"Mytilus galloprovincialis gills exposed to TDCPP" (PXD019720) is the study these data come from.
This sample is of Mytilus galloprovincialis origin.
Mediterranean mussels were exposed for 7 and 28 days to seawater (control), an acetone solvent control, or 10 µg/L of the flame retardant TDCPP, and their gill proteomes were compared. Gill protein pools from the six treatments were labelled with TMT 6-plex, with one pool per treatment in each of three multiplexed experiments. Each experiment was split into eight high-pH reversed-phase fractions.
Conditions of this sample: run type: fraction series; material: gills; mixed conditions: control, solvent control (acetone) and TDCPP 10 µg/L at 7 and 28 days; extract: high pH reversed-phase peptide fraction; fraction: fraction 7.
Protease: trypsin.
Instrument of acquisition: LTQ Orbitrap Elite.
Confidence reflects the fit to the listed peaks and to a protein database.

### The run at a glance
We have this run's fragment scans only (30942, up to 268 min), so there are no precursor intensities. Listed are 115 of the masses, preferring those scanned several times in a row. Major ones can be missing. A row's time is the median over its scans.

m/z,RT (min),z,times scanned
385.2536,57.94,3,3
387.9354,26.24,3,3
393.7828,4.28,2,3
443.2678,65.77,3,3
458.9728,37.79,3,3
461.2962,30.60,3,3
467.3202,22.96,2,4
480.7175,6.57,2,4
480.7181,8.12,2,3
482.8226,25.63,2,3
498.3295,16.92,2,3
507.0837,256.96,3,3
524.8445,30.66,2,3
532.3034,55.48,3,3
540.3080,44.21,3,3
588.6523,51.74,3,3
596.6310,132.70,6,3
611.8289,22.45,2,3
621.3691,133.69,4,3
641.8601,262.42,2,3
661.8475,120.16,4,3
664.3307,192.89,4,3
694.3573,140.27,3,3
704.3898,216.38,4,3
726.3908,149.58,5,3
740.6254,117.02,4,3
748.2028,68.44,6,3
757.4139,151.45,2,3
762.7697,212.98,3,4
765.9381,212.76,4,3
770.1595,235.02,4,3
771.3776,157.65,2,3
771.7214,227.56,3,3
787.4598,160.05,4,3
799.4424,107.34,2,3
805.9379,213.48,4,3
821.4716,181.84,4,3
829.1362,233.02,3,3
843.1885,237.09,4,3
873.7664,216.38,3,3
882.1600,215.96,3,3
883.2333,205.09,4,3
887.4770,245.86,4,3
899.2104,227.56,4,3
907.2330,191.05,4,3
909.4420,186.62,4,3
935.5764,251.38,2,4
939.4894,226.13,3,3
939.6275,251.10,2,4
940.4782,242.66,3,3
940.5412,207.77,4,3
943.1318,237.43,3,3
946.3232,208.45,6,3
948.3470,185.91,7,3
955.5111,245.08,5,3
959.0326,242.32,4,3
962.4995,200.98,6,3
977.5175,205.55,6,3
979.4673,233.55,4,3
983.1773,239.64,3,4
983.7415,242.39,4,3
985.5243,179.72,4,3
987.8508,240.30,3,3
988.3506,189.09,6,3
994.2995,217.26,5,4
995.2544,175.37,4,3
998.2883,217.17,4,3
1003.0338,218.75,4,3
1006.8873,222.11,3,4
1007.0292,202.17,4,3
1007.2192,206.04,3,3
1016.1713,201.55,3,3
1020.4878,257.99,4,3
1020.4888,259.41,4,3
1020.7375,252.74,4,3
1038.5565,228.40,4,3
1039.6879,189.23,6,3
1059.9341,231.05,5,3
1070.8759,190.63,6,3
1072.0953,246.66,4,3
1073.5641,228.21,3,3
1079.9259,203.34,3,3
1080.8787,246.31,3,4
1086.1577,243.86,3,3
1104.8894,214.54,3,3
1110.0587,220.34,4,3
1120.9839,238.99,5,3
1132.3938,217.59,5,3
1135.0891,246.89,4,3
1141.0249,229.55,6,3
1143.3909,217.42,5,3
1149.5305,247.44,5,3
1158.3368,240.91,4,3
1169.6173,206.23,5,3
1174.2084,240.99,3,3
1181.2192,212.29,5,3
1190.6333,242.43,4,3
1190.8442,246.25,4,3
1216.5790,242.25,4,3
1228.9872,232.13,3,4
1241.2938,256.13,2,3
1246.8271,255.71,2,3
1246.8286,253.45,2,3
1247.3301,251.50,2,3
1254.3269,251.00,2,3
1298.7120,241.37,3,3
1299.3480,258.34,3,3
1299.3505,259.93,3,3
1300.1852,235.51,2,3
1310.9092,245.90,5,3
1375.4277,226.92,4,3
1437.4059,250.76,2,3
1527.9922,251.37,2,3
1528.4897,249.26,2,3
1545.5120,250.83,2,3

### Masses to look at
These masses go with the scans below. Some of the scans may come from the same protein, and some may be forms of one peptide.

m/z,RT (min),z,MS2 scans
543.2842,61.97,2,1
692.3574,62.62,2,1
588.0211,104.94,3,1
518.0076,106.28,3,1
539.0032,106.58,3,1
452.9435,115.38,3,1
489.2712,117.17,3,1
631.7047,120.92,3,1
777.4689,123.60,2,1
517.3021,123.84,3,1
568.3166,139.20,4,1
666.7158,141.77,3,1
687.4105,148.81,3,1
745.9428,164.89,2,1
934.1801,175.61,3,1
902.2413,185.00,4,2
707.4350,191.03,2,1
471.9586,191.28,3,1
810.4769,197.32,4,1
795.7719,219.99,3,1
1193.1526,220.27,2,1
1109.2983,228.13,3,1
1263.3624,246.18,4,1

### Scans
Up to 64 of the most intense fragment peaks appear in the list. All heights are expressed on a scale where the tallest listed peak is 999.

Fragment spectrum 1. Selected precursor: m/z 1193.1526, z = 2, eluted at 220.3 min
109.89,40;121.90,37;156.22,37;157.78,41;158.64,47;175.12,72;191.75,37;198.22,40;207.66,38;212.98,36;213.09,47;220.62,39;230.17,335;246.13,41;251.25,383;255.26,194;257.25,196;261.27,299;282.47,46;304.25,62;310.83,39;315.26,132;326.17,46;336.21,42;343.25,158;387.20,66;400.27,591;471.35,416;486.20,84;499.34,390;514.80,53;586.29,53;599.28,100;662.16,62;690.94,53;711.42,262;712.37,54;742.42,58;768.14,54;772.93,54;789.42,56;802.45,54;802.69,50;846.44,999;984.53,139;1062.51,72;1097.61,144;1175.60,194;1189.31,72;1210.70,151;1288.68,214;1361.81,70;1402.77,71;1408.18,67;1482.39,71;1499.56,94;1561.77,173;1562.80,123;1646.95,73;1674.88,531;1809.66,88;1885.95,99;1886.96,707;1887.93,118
Leading candidate: (+229.16)-LGVPDIC(+57.02)LILTDGVSNINSR
Match probability: 0.99
Explained peaks:
mz,ion
175.12,y1
789.42,y7
846.44,y8
1062.51,y10
1175.60,y11
1288.68,y12
1674.88,y15
1886.96,y17
343.25,b1
400.27,b2
499.34,b3
711.42,b5
984.53,b7
1097.61,b8
1210.70,b9
586.29,y5-NH3
315.26,a1
471.35,a3
213.09,int(PD)
326.17,int(PDI)
387.20,int(IC(+57.02)L)
486.20,int(PDIC(+57.02))
599.28,int(PDIC(+57.02)L)
712.37,int(PDIC(+57.02)LI)
230.17,whole tag

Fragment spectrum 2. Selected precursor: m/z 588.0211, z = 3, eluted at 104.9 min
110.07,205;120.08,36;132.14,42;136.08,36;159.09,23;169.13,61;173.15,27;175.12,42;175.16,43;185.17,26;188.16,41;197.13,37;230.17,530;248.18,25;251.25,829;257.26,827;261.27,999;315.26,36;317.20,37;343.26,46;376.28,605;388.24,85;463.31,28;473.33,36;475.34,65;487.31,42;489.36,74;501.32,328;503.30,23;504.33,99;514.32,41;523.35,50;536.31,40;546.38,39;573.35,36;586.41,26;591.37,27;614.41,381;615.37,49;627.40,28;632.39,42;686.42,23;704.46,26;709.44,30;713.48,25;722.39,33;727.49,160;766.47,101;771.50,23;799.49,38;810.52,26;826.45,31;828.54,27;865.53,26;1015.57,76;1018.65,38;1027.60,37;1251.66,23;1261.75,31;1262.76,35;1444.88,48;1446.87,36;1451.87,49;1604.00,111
Leading candidate: (+229.16)-SALILTSNTQQK(+229.16)
Match probability: 0.99
Explained peaks:
mz,ion
376.28,y1
504.33,y2
632.39,y3
317.20,b1
388.24,b2
501.32,b3
614.41,b4
727.49,b5
828.54,b6
487.31,y2-NH3
615.37,y3-NH3
810.52,b6-H2O
473.33,a3
586.41,a4
230.17,whole tag

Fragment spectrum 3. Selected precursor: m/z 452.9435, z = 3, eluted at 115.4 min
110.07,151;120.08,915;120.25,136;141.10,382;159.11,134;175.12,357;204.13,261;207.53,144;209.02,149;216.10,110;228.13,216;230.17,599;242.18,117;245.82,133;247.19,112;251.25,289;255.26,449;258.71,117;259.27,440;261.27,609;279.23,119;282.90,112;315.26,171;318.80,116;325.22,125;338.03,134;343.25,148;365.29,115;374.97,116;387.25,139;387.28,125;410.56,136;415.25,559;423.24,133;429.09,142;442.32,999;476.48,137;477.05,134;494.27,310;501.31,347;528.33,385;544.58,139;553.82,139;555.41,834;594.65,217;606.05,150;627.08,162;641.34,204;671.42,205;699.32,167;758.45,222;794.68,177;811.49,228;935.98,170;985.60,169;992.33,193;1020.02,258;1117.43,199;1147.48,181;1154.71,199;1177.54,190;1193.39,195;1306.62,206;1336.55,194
Leading candidate: (+229.16)-ANLASGINIVR
Match probability: 0.99
Explained peaks:
mz,ion
175.12,y1
387.28,y3
501.31,y4
671.42,y6
758.45,y7
415.25,b2
528.33,b3
811.49,y8-H2O
387.25,a2
230.17,whole tag

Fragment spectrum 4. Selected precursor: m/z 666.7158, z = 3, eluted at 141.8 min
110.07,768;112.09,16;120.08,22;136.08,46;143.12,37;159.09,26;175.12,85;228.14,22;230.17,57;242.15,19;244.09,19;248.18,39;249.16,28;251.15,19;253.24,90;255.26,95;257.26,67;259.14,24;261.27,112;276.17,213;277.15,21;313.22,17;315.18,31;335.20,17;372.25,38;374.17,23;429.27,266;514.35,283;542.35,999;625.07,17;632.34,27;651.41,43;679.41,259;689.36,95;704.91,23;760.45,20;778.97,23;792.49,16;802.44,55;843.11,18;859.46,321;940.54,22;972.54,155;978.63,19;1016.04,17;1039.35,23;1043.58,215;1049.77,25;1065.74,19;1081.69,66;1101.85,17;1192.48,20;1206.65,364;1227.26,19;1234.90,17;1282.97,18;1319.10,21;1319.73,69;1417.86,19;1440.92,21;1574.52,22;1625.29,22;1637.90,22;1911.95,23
Leading candidate: (+229.16)-AAGIHIYAIGIGLQDTR
Match probability: 0.99
Explained peaks:
mz,ion
175.12,y1
276.17,y2
632.34,y5
689.36,y6
802.44,y7
859.46,y8
972.54,y9
1043.58,y10
1206.65,y11
1319.73,y12
372.25,b2
429.27,b3
542.35,b4
679.41,b5
792.49,b6
259.14,y2-NH3
374.17,y3-NH3
514.35,a4
651.41,a5
228.14,int(GIG)
242.15,int(LQ)
244.09,int(QD)
249.16,int(IY-CO)
251.15,int(IH)
277.15,int(IY)
110.07,Imm-H
112.09,Imm-R-NH3
136.08,Imm-Y
230.17,whole tag

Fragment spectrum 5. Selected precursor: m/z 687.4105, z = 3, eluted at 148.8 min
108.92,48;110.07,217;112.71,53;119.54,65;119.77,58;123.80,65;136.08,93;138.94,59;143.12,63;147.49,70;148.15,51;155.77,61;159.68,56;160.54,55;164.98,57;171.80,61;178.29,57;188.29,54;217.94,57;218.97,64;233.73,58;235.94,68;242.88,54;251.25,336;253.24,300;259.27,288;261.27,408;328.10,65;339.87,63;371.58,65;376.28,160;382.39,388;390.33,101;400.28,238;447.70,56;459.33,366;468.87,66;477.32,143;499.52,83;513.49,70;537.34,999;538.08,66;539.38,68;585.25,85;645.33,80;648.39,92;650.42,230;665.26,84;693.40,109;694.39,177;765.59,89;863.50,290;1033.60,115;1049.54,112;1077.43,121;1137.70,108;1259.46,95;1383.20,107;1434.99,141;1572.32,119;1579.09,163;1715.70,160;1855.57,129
Leading candidate: (+229.16)-GIHIYTIGIGLTDTK(+229.16)
Match probability: 0.99
Explained peaks:
mz,ion
376.28,y1
477.32,y2
693.40,y4
863.50,y6
1033.60,y8
400.28,b2
537.34,b3
650.42,b4
110.07,Imm-H
136.08,Imm-Y

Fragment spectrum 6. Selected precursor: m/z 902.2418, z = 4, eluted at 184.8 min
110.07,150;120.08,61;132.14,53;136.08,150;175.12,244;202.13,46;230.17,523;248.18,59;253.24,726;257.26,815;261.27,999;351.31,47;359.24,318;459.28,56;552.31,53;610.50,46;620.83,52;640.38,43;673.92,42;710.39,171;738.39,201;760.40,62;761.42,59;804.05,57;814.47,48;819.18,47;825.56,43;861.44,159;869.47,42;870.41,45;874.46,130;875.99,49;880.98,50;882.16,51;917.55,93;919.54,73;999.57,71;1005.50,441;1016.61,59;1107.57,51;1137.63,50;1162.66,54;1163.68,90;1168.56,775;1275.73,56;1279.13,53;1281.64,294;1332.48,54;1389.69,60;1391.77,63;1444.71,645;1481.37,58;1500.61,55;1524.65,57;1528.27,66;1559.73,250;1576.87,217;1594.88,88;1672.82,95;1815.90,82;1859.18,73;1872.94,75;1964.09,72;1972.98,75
Leading candidate: (+229.16)-TK(+229.16)NDVFNAIDK(+229.16)IDYIYGSTNTADAIR
Match probability: 0.99
Explained peaks:
mz,ion
175.12,y1
359.24,y3
760.40,y7
861.44,y8
1005.50,y10
1168.56,y11
1281.64,y12
1444.71,y13
1559.73,y14
1672.82,y15
917.55,b4
459.28,b4 2+
1016.61,b5
1163.68,b6
1576.87,b10
120.08,Imm-F
136.08,Imm-Y
230.17,whole tag

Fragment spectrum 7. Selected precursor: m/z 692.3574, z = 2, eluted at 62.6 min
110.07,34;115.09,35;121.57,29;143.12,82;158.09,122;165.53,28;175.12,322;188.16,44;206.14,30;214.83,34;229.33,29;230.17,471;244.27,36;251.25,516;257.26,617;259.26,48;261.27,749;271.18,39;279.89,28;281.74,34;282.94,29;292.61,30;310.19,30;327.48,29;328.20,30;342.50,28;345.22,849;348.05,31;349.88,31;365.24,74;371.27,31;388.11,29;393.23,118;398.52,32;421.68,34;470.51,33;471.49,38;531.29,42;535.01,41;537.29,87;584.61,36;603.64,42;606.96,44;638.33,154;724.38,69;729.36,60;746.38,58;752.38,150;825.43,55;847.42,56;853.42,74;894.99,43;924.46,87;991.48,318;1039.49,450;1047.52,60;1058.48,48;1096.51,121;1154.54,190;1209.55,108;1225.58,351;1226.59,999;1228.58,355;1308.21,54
Leading candidate: (+229.16)-YGSTNTADGLR
Match probability: 0.99
Explained peaks:
mz,ion
175.12,y1
345.22,y3
531.29,y5
746.38,y7
847.42,y8
991.48,y10
393.23,b1
537.29,b3
638.33,b4
752.38,b5
853.42,b6
924.46,b7
1039.49,b8
1096.51,b9
158.09,y1-NH3
271.18,y2-NH3
328.20,y3-NH3
729.36,y7-NH3
365.24,a1
825.43,a6
230.17,whole tag

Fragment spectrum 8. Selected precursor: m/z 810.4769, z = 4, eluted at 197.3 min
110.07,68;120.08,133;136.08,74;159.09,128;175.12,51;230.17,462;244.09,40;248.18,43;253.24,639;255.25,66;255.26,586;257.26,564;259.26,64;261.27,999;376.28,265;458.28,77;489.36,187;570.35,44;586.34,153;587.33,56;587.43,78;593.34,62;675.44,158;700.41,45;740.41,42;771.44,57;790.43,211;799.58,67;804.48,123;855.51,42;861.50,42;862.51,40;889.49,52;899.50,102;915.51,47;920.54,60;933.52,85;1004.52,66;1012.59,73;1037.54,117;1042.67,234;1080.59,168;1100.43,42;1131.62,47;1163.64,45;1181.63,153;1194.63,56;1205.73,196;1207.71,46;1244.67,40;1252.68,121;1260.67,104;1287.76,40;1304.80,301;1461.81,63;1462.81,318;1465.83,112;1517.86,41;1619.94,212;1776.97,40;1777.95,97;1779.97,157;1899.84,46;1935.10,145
Leading candidate: (+229.16)-K(+229.16)VLNEYVPDK(+229.16)LATFEEWLK(+229.16)
Match probability: 0.99
Explained peaks:
mz,ion
376.28,y1
489.36,y2
675.44,y3
804.48,y4
933.52,y5
1080.59,y6
1181.63,y7
1252.68,y8
1935.10,y12
1163.64,y15 2+
587.43,b1
799.58,b3
1042.67,b5
1205.73,b6
1304.80,b7
915.51,y5-H2O
1287.76,b7-NH3
1619.94,parent 2+
570.35,int(PDK(+229.16))
855.51,int(PDK(+229.16)LAT)
120.08,Imm-F
136.08,Imm-Y
159.09,Imm-W
230.17,whole tag

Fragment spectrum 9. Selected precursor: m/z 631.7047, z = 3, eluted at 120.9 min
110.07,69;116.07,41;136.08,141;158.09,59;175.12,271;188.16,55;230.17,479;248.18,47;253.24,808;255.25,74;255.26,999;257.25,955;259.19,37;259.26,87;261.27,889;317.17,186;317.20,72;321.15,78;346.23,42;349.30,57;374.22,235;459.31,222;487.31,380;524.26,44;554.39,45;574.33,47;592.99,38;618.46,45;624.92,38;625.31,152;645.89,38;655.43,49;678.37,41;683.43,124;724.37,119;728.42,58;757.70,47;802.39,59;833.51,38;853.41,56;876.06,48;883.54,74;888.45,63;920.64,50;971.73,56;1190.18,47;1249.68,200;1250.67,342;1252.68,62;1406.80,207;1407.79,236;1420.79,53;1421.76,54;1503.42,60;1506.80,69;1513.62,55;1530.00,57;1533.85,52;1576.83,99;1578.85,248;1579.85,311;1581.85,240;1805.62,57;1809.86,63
Leading candidate: (+229.16)-SGIPVK(+229.16)EVTWYR
Match probability: 0.99
Explained peaks:
mz,ion
175.12,y1
524.26,y3
625.31,y4
724.37,y5
853.41,y6
1406.80,y9
317.20,b1
374.22,b2
487.31,b3
683.43,b5
158.09,y1-NH3
321.15,y2-NH3
346.23,a2
459.31,a3
655.43,a5
554.39,int(PVK(+229.16))
883.54,int(PVK(+229.16)EVT)
136.08,Imm-Y
230.17,whole tag

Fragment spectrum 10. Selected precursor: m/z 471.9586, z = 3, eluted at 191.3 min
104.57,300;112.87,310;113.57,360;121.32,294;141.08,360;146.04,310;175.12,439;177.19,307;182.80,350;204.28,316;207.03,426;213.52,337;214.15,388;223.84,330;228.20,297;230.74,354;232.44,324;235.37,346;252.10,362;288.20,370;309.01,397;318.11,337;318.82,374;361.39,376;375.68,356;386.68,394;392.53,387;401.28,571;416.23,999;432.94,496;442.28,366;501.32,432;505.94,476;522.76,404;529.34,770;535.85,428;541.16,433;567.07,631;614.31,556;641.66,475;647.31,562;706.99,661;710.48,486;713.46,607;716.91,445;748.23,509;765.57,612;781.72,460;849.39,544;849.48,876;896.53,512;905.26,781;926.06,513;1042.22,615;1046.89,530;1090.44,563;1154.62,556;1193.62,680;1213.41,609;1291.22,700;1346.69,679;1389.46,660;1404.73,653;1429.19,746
Leading candidate: (+229.16)-ADLTAALQLLR
Match probability: 0.90
Explained peaks:
mz,ion
175.12,y1
288.20,y2
401.28,y3
529.34,y4
713.46,y6
416.23,b2
501.32,a3

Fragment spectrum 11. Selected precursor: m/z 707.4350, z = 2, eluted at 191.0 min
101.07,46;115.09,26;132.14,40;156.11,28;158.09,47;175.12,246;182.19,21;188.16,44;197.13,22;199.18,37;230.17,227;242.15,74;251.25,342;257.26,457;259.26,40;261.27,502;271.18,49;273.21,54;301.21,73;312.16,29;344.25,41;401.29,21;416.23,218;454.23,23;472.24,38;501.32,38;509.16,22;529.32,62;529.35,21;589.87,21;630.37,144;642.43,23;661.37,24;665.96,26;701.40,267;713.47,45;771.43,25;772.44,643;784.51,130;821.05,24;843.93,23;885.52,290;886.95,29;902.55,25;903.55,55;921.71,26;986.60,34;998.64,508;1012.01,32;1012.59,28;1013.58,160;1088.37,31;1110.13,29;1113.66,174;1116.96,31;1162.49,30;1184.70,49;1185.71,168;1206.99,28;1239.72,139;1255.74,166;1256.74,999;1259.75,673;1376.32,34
Same neutral mass as scan 10, in a different charge state and at about the same time. The peaks in common include that scan's b2, y1, y3, y4 and y6.
Leading candidate: (+229.16)-ADLTAALQLLR
Match probability: 0.99
Explained peaks:
mz,ion
175.12,y1
401.29,y3
529.35,y4
642.43,y5
713.47,y6
784.51,y7
998.64,y9
1113.66,y10
301.21,b1
416.23,b2
529.32,b3
630.37,b4
701.40,b5
772.44,b6
885.52,b7
1013.58,b8
158.09,y1-NH3
271.18,y2-NH3
273.21,a1
501.32,a3
242.15,int(LQ)
101.07,Imm-Q
230.17,whole tag

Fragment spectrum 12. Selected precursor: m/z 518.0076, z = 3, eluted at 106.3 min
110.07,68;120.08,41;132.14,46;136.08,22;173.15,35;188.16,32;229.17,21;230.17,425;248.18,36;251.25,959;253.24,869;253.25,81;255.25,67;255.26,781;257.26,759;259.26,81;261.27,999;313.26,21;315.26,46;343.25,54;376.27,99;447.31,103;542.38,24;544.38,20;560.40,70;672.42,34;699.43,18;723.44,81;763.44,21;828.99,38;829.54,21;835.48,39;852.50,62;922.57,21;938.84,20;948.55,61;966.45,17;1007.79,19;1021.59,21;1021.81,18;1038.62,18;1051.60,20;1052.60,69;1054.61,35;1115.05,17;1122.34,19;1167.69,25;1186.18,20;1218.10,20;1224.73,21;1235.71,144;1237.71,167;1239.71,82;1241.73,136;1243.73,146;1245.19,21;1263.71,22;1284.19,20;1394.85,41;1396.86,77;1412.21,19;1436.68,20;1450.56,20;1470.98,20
Leading candidate: (+229.16)-IK(+229.16)EYLAK(+229.16)
Match probability: 0.90
Explained peaks:
mz,ion
376.27,y1
447.31,y2
560.40,y3
852.50,y5
343.25,b1
835.48,y5-NH3
315.26,a1
136.08,Imm-Y
230.17,whole tag

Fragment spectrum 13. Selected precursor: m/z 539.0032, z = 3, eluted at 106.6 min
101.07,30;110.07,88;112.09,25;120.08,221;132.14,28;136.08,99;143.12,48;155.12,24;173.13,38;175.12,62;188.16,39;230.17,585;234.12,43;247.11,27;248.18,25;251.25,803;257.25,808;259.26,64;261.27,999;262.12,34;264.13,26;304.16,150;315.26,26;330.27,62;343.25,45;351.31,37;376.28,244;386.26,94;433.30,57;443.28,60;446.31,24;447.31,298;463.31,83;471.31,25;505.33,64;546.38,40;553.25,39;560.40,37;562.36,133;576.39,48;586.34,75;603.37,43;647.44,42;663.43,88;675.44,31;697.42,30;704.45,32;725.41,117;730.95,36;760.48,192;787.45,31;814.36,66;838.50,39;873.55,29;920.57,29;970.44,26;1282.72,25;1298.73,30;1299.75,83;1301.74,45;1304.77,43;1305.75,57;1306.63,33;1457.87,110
Leading candidate: (+229.16)-LQDRIPSLSK(+229.16)
Match probability: 0.90
Explained peaks:
mz,ion
376.28,y1
463.31,y2
576.39,y3
663.43,y4
760.48,y5
873.55,y6
343.25,b1
471.31,b2
586.34,b3
725.41,b4-NH3
838.50,b5-NH3
315.26,a1
101.07,Imm-Q
112.09,Imm-R-NH3
230.17,whole tag

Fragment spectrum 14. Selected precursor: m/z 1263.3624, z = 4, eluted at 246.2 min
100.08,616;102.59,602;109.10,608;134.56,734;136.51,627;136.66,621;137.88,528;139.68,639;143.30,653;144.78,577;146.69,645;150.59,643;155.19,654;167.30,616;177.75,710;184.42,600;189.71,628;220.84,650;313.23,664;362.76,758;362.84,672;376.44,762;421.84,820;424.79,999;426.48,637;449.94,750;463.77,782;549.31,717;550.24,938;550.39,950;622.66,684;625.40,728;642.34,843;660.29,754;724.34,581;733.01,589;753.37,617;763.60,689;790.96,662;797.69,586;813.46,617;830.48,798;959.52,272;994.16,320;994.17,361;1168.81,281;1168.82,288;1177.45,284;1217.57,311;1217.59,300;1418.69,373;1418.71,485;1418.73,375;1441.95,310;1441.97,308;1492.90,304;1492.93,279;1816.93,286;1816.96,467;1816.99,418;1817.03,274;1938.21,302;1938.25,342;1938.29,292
Leading candidate: no peptide assigned

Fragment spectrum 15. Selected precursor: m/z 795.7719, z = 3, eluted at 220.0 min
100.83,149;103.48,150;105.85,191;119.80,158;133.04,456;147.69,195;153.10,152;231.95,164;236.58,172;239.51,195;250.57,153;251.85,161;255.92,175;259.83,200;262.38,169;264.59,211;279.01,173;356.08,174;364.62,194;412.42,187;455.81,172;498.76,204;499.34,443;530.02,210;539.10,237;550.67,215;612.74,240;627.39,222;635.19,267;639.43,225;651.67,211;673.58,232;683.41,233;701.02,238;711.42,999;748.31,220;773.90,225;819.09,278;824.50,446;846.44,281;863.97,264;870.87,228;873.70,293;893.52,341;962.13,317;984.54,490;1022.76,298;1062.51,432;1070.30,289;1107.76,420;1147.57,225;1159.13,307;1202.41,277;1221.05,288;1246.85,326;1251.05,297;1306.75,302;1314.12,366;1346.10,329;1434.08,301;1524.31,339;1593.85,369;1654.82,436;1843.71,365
Same neutral mass as scan 1, in a different charge state and at about the same time. Recurring here: that scan's b3, b5, b7, y8 and y10.
Leading candidate: (+229.16)-LGVPDIC(+57.02)LILTDGVSNINSR
Match probability: 0.90
Explained peaks:
mz,ion
846.44,y8
1062.51,y10
499.34,b3
711.42,b5
824.50,b6
984.54,b7
133.04,Imm-C(cam)

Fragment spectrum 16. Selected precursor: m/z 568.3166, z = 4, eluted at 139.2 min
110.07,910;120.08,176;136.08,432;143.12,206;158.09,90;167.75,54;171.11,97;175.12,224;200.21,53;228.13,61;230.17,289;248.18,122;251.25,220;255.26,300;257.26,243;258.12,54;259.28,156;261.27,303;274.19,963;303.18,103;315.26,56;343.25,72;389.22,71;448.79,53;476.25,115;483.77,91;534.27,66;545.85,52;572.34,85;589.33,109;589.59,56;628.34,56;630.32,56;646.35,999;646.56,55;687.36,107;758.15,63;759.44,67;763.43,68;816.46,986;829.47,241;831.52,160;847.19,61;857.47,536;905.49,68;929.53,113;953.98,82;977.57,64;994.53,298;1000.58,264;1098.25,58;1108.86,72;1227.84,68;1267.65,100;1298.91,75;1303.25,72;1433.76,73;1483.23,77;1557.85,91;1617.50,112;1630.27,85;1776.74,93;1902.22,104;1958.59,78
Leading candidate: (+229.16)-ARDDGIHIYAIGIGLSDVR
Match probability: 0.99
Explained peaks:
mz,ion
175.12,y1
274.19,y2
389.22,y3
476.25,y4
589.33,y5
646.35,y6
759.44,y7
816.46,y8
1000.58,y10
572.34,b3
687.36,b4
857.47,b6
994.53,b7
158.09,y1-NH3
628.34,y6-H2O
829.47,a6
143.12,int(GI-CO)
171.11,int(GI)
228.13,int(GIG)
110.07,Imm-H
136.08,Imm-Y
230.17,whole tag

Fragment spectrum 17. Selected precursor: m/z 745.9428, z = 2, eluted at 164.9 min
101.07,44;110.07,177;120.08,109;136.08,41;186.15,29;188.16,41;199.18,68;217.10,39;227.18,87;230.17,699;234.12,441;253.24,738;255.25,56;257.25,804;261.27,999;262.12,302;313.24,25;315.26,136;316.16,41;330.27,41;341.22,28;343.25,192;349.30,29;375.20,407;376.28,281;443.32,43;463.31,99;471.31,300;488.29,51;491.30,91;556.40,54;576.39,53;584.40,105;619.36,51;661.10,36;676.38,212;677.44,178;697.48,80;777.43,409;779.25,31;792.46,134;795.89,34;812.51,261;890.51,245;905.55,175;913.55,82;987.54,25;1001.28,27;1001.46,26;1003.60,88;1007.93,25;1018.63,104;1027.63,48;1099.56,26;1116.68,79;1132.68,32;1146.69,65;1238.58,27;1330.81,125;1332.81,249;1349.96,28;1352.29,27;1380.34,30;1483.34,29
Leading candidate: NFILLITGQDK(+229.16)
Match probability: 0.99
Explained peaks:
mz,ion
376.28,y1
491.30,y2
619.36,y3
676.38,y4
777.43,y5
890.51,y6
1003.60,y7
1116.68,y8
262.12,b2
375.20,b3
488.29,b4
234.12,a2
101.07,Imm-Q
120.08,Imm-F
230.17,whole tag

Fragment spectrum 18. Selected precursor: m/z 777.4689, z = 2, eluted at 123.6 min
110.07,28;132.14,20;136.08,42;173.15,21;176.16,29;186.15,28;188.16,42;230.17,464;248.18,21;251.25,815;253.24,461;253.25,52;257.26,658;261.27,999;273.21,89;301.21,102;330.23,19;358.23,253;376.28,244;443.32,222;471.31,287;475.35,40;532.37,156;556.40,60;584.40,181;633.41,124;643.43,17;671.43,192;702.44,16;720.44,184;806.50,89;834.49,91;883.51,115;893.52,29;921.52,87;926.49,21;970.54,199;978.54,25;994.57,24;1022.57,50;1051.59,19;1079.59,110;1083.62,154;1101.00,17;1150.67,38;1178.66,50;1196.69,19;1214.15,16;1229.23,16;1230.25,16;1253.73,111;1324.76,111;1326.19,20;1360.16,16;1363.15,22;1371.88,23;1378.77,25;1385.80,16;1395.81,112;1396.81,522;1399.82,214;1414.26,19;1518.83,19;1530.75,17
Leading candidate: (+229.16)-AGILSYSTGVK(+229.16)
Match probability: 0.99
Explained peaks:
mz,ion
376.28,y1
475.35,y2
532.37,y3
633.41,y4
720.44,y5
883.51,y6
970.54,y7
1083.62,y8
1253.73,y10
301.21,b1
358.23,b2
471.31,b3
584.40,b4
671.43,b5
834.49,b6
921.52,b7
1022.57,b8
1079.59,b9
1178.66,b10
702.44,y5-H2O
273.21,a1
330.23,a2
443.32,a3
556.40,a4
643.43,a5
806.50,a6
893.52,a7
994.57,a8
1150.67,a10
136.08,Imm-Y
230.17,whole tag

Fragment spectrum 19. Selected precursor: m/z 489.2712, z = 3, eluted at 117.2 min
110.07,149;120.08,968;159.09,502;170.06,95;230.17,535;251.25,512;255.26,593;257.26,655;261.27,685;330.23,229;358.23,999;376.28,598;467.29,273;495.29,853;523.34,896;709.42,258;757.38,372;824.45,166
Leading candidate: (+229.16)-QHFDWFK(+229.16)
Match probability: 0.99
Explained peaks:
mz,ion
376.28,y1
523.34,y2
709.42,y3
824.45,y4
358.23,b1
495.29,b2
757.38,b4
330.23,a1
467.29,a2
110.07,Imm-H
120.08,Imm-F
159.09,Imm-W
230.17,whole tag

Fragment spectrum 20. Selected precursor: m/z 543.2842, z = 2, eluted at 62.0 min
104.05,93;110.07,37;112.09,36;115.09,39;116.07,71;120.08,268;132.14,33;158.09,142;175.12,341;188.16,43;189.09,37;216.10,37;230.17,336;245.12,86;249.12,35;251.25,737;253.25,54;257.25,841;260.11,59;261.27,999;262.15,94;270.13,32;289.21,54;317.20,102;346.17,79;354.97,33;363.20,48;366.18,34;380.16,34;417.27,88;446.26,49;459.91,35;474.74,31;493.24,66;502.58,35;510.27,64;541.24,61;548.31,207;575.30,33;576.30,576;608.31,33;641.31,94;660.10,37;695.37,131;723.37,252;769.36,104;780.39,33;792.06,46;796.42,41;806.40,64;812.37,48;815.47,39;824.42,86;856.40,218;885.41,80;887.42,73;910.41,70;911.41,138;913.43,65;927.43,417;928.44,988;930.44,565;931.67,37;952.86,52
Leading candidate: (+229.16)-SQMFTSR
Match probability: 0.99
Explained peaks:
mz,ion
175.12,y1
262.15,y2
363.20,y3
510.27,y4
641.31,y5
769.36,y6
317.20,b1
576.30,b3
723.37,b4
824.42,b5
158.09,y1-NH3
245.12,y2-NH3
346.17,y3-NH3
493.24,y4-NH3
806.40,b5-H2O
289.21,a1
417.27,a2
548.31,a3
695.37,a4
796.42,a5
380.16,int(MFT)
104.05,Imm-M
112.09,Imm-R-NH3
120.08,Imm-F
230.17,whole tag

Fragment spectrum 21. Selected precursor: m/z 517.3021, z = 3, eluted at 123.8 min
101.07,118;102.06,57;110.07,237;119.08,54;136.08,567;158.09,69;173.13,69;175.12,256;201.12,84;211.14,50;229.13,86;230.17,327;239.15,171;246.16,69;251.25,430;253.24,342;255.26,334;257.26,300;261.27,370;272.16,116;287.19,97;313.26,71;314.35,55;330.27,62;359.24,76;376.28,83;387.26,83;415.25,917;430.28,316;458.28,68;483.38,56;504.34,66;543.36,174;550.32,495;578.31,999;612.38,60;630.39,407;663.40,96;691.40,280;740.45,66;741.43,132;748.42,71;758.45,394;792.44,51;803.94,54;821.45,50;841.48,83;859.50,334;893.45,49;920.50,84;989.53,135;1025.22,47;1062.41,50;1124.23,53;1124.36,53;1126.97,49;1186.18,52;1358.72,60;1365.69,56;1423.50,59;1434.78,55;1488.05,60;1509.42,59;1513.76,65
Leading candidate: (+229.16)-GQYLTQSLAIAR
Match probability: 0.99
Explained peaks:
mz,ion
175.12,y1
246.16,y2
359.24,y3
430.28,y4
543.36,y5
630.39,y6
758.45,y7
859.50,y8
287.19,b1
415.25,b2
578.31,b3
691.40,b4
792.44,b5
920.50,b6
158.09,y1-NH3
229.13,y2-NH3
612.38,y6-H2O
740.45,y7-H2O
741.43,y7-NH3
841.48,y8-H2O
989.53,b7-H2O
387.26,a2
550.32,a3
663.40,a4
173.13,int(SL-CO)
201.12,int(SL)
272.16,int(SLA)
101.07,Imm-Q
136.08,Imm-Y
230.17,whole tag

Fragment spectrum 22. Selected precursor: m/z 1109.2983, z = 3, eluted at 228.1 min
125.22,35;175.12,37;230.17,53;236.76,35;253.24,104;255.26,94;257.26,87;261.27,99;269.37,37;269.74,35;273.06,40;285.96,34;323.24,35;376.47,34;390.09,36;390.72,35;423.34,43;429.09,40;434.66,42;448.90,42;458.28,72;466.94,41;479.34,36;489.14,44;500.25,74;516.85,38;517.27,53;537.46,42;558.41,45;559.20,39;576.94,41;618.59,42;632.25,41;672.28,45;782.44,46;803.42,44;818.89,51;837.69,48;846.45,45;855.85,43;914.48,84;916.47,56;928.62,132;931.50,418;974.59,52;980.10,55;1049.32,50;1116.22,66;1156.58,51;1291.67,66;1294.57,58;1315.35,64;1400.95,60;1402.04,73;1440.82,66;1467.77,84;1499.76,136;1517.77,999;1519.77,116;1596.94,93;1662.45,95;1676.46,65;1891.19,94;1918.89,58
Leading candidate: (+229.16)-LDLK(+229.16)PVLEETIVPENFVPLGFPTGSR
Match probability: 0.90
Explained peaks:
mz,ion
175.12,y1
517.27,y5
931.50,y9
1291.67,y12
1517.77,y14
458.28,b2
928.62,b4
1596.94,b10
500.25,y5-NH3
914.48,y9-NH3
1499.76,y14-H2O
230.17,whole tag

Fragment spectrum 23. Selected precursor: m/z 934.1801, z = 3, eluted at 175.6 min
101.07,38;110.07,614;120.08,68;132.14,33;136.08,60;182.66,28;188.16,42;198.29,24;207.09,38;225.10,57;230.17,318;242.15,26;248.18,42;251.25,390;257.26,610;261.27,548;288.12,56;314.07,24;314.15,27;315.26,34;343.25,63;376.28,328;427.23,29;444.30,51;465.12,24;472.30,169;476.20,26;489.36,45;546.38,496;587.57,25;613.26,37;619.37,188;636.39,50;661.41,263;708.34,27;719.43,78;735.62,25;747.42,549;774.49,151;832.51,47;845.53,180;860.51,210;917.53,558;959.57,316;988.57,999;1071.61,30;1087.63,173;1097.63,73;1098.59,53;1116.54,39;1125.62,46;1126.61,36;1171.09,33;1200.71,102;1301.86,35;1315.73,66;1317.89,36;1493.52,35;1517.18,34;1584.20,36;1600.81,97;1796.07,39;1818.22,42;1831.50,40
Leading candidate: (+229.16)-IEFQIGAHSTTADIQNAIDGIK(+229.16)
Match probability: 0.99
Explained peaks:
mz,ion
376.28,y1
489.36,y2
546.38,y3
661.41,y4
774.49,y5
845.53,y6
959.57,y7
1087.63,y8
1200.71,y9
1315.73,y10
343.25,b1
472.30,b2
619.37,b3
747.42,b4
860.51,b5
917.53,b6
988.57,b7
1125.62,b8
1600.81,b13
315.26,a1
444.30,a2
719.43,a4
832.51,a5
1097.63,a8
207.09,int(HS-H2O)
225.10,int(HS)
242.15,int(QI)
288.12,int(TAD)
314.15,int(QNA)
427.23,int(IQNA)
101.07,Imm-Q
110.07,Imm-H
120.08,Imm-F
230.17,whole tag

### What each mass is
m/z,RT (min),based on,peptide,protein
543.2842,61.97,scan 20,(+229.16)-SQMFTSR,"Collagen, type VI, alpha (A0A8B6H779)"
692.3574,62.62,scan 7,(+229.16)-YGSTNTADGLR,"Collagen, type VI, alpha (A0A8B6H779)"
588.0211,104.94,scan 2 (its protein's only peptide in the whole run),(+229.16)-SALILTSNTQQK(+229.16),Uncharacterized protein (A0A8B6E5X7) (rests on one peptide)
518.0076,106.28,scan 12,(+229.16)-IK(+229.16)EYLAK(+229.16),Prostaglandin-H2 D-isomerase / glutathione transferase (A0A8B6GEG5)
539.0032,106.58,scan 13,(+229.16)-LQDRIPSLSK(+229.16),"Collagen, type VI, alpha (A0A8B6H779)"
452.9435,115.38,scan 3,(+229.16)-ANLASGINIVR,"Collagen, type VI, alpha (A0A8B6H779)"
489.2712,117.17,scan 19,(+229.16)-QHFDWFK(+229.16),"Collagen, type VI, alpha (A0A8B6H779)"
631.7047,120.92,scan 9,(+229.16)-SGIPVK(+229.16)EVTWYR,"Collagen, type VI, alpha (A0A8B6H779)"
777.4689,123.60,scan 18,(+229.16)-AGILSYSTGVK(+229.16),"Collagen, type VI, alpha (A0A8B6H779)"
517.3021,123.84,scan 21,(+229.16)-GQYLTQSLAIAR,Prostaglandin-H2 D-isomerase / glutathione transferase (A0A8B6GEG5)
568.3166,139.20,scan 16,(+229.16)-ARDDGIHIYAIGIGLSDVR,"Collagen, type VI, alpha (A0A8B6H779)"
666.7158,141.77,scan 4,(+229.16)-AAGIHIYAIGIGLQDTR,"Collagen, type VI, alpha (A0A8B6H779)"
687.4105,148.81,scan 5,(+229.16)-GIHIYTIGIGLTDTK(+229.16),"Collagen, type VI, alpha (A0A8B6H779)"
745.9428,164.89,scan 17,NFILLITGQDK(+229.16),"Collagen, type VI, alpha (A0A8B6H779)"
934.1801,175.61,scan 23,(+229.16)-IEFQIGAHSTTADIQNAIDGIK(+229.16),"Collagen, type VI, alpha (A0A8B6H779)"
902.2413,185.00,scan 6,(+229.16)-TK(+229.16)NDVFNAIDK(+229.16)IDYIYGSTNTADAIR,"Collagen, type VI, alpha (A0A8B6H779)"
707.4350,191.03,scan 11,(+229.16)-ADLTAALQLLR,"Collagen, type VI, alpha (A0A8B6H779)"
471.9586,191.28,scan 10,(+229.16)-ADLTAALQLLR,"Collagen, type VI, alpha (A0A8B6H779)"
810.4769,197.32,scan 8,(+229.16)-K(+229.16)VLNEYVPDK(+229.16)LATFEEWLK(+229.16),Prostaglandin-H2 D-isomerase / glutathione transferase (A0A8B6GEG5)
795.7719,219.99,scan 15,(+229.16)-LGVPDIC(+57.02)LILTDGVSNINSR,"Collagen, type VI, alpha (A0A8B6H779)"
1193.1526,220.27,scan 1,(+229.16)-LGVPDIC(+57.02)LILTDGVSNINSR,"Collagen, type VI, alpha (A0A8B6H779)"
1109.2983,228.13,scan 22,(+229.16)-LDLK(+229.16)PVLEETIVPENFVPLGFPTGSR,"Collagen, type VI, alpha (A0A8B6H779)"
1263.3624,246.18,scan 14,unknown,-

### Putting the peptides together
- Scans 1, 3, 4, 5, 6, 7, 9, 10, 11, 13, 15, 16, 17, 18, 19, 20, 22 and 23: 16 peptides of Collagen, type VI, alpha (MGAL_10B022863, A0A8B6H779). These scans cover residues 316-326, 412-447, 536-546, 2599-2618, 2629-2645, 2795-2805, 2913-2924, 3176-3186, 3190-3196, 4246-4278, 4337-4351, 4468-4493, 4536-4554 and 4711-4717 of its 6443 residues.
- Scans 8, 12 and 21: 3 peptides of Prostaglandin-H2 D-isomerase / glutathione transferase (MGAL_10B019345, A0A8B6GEG5). These scans cover residues 58-69, 120-138 and 193-199 of its 205 residues.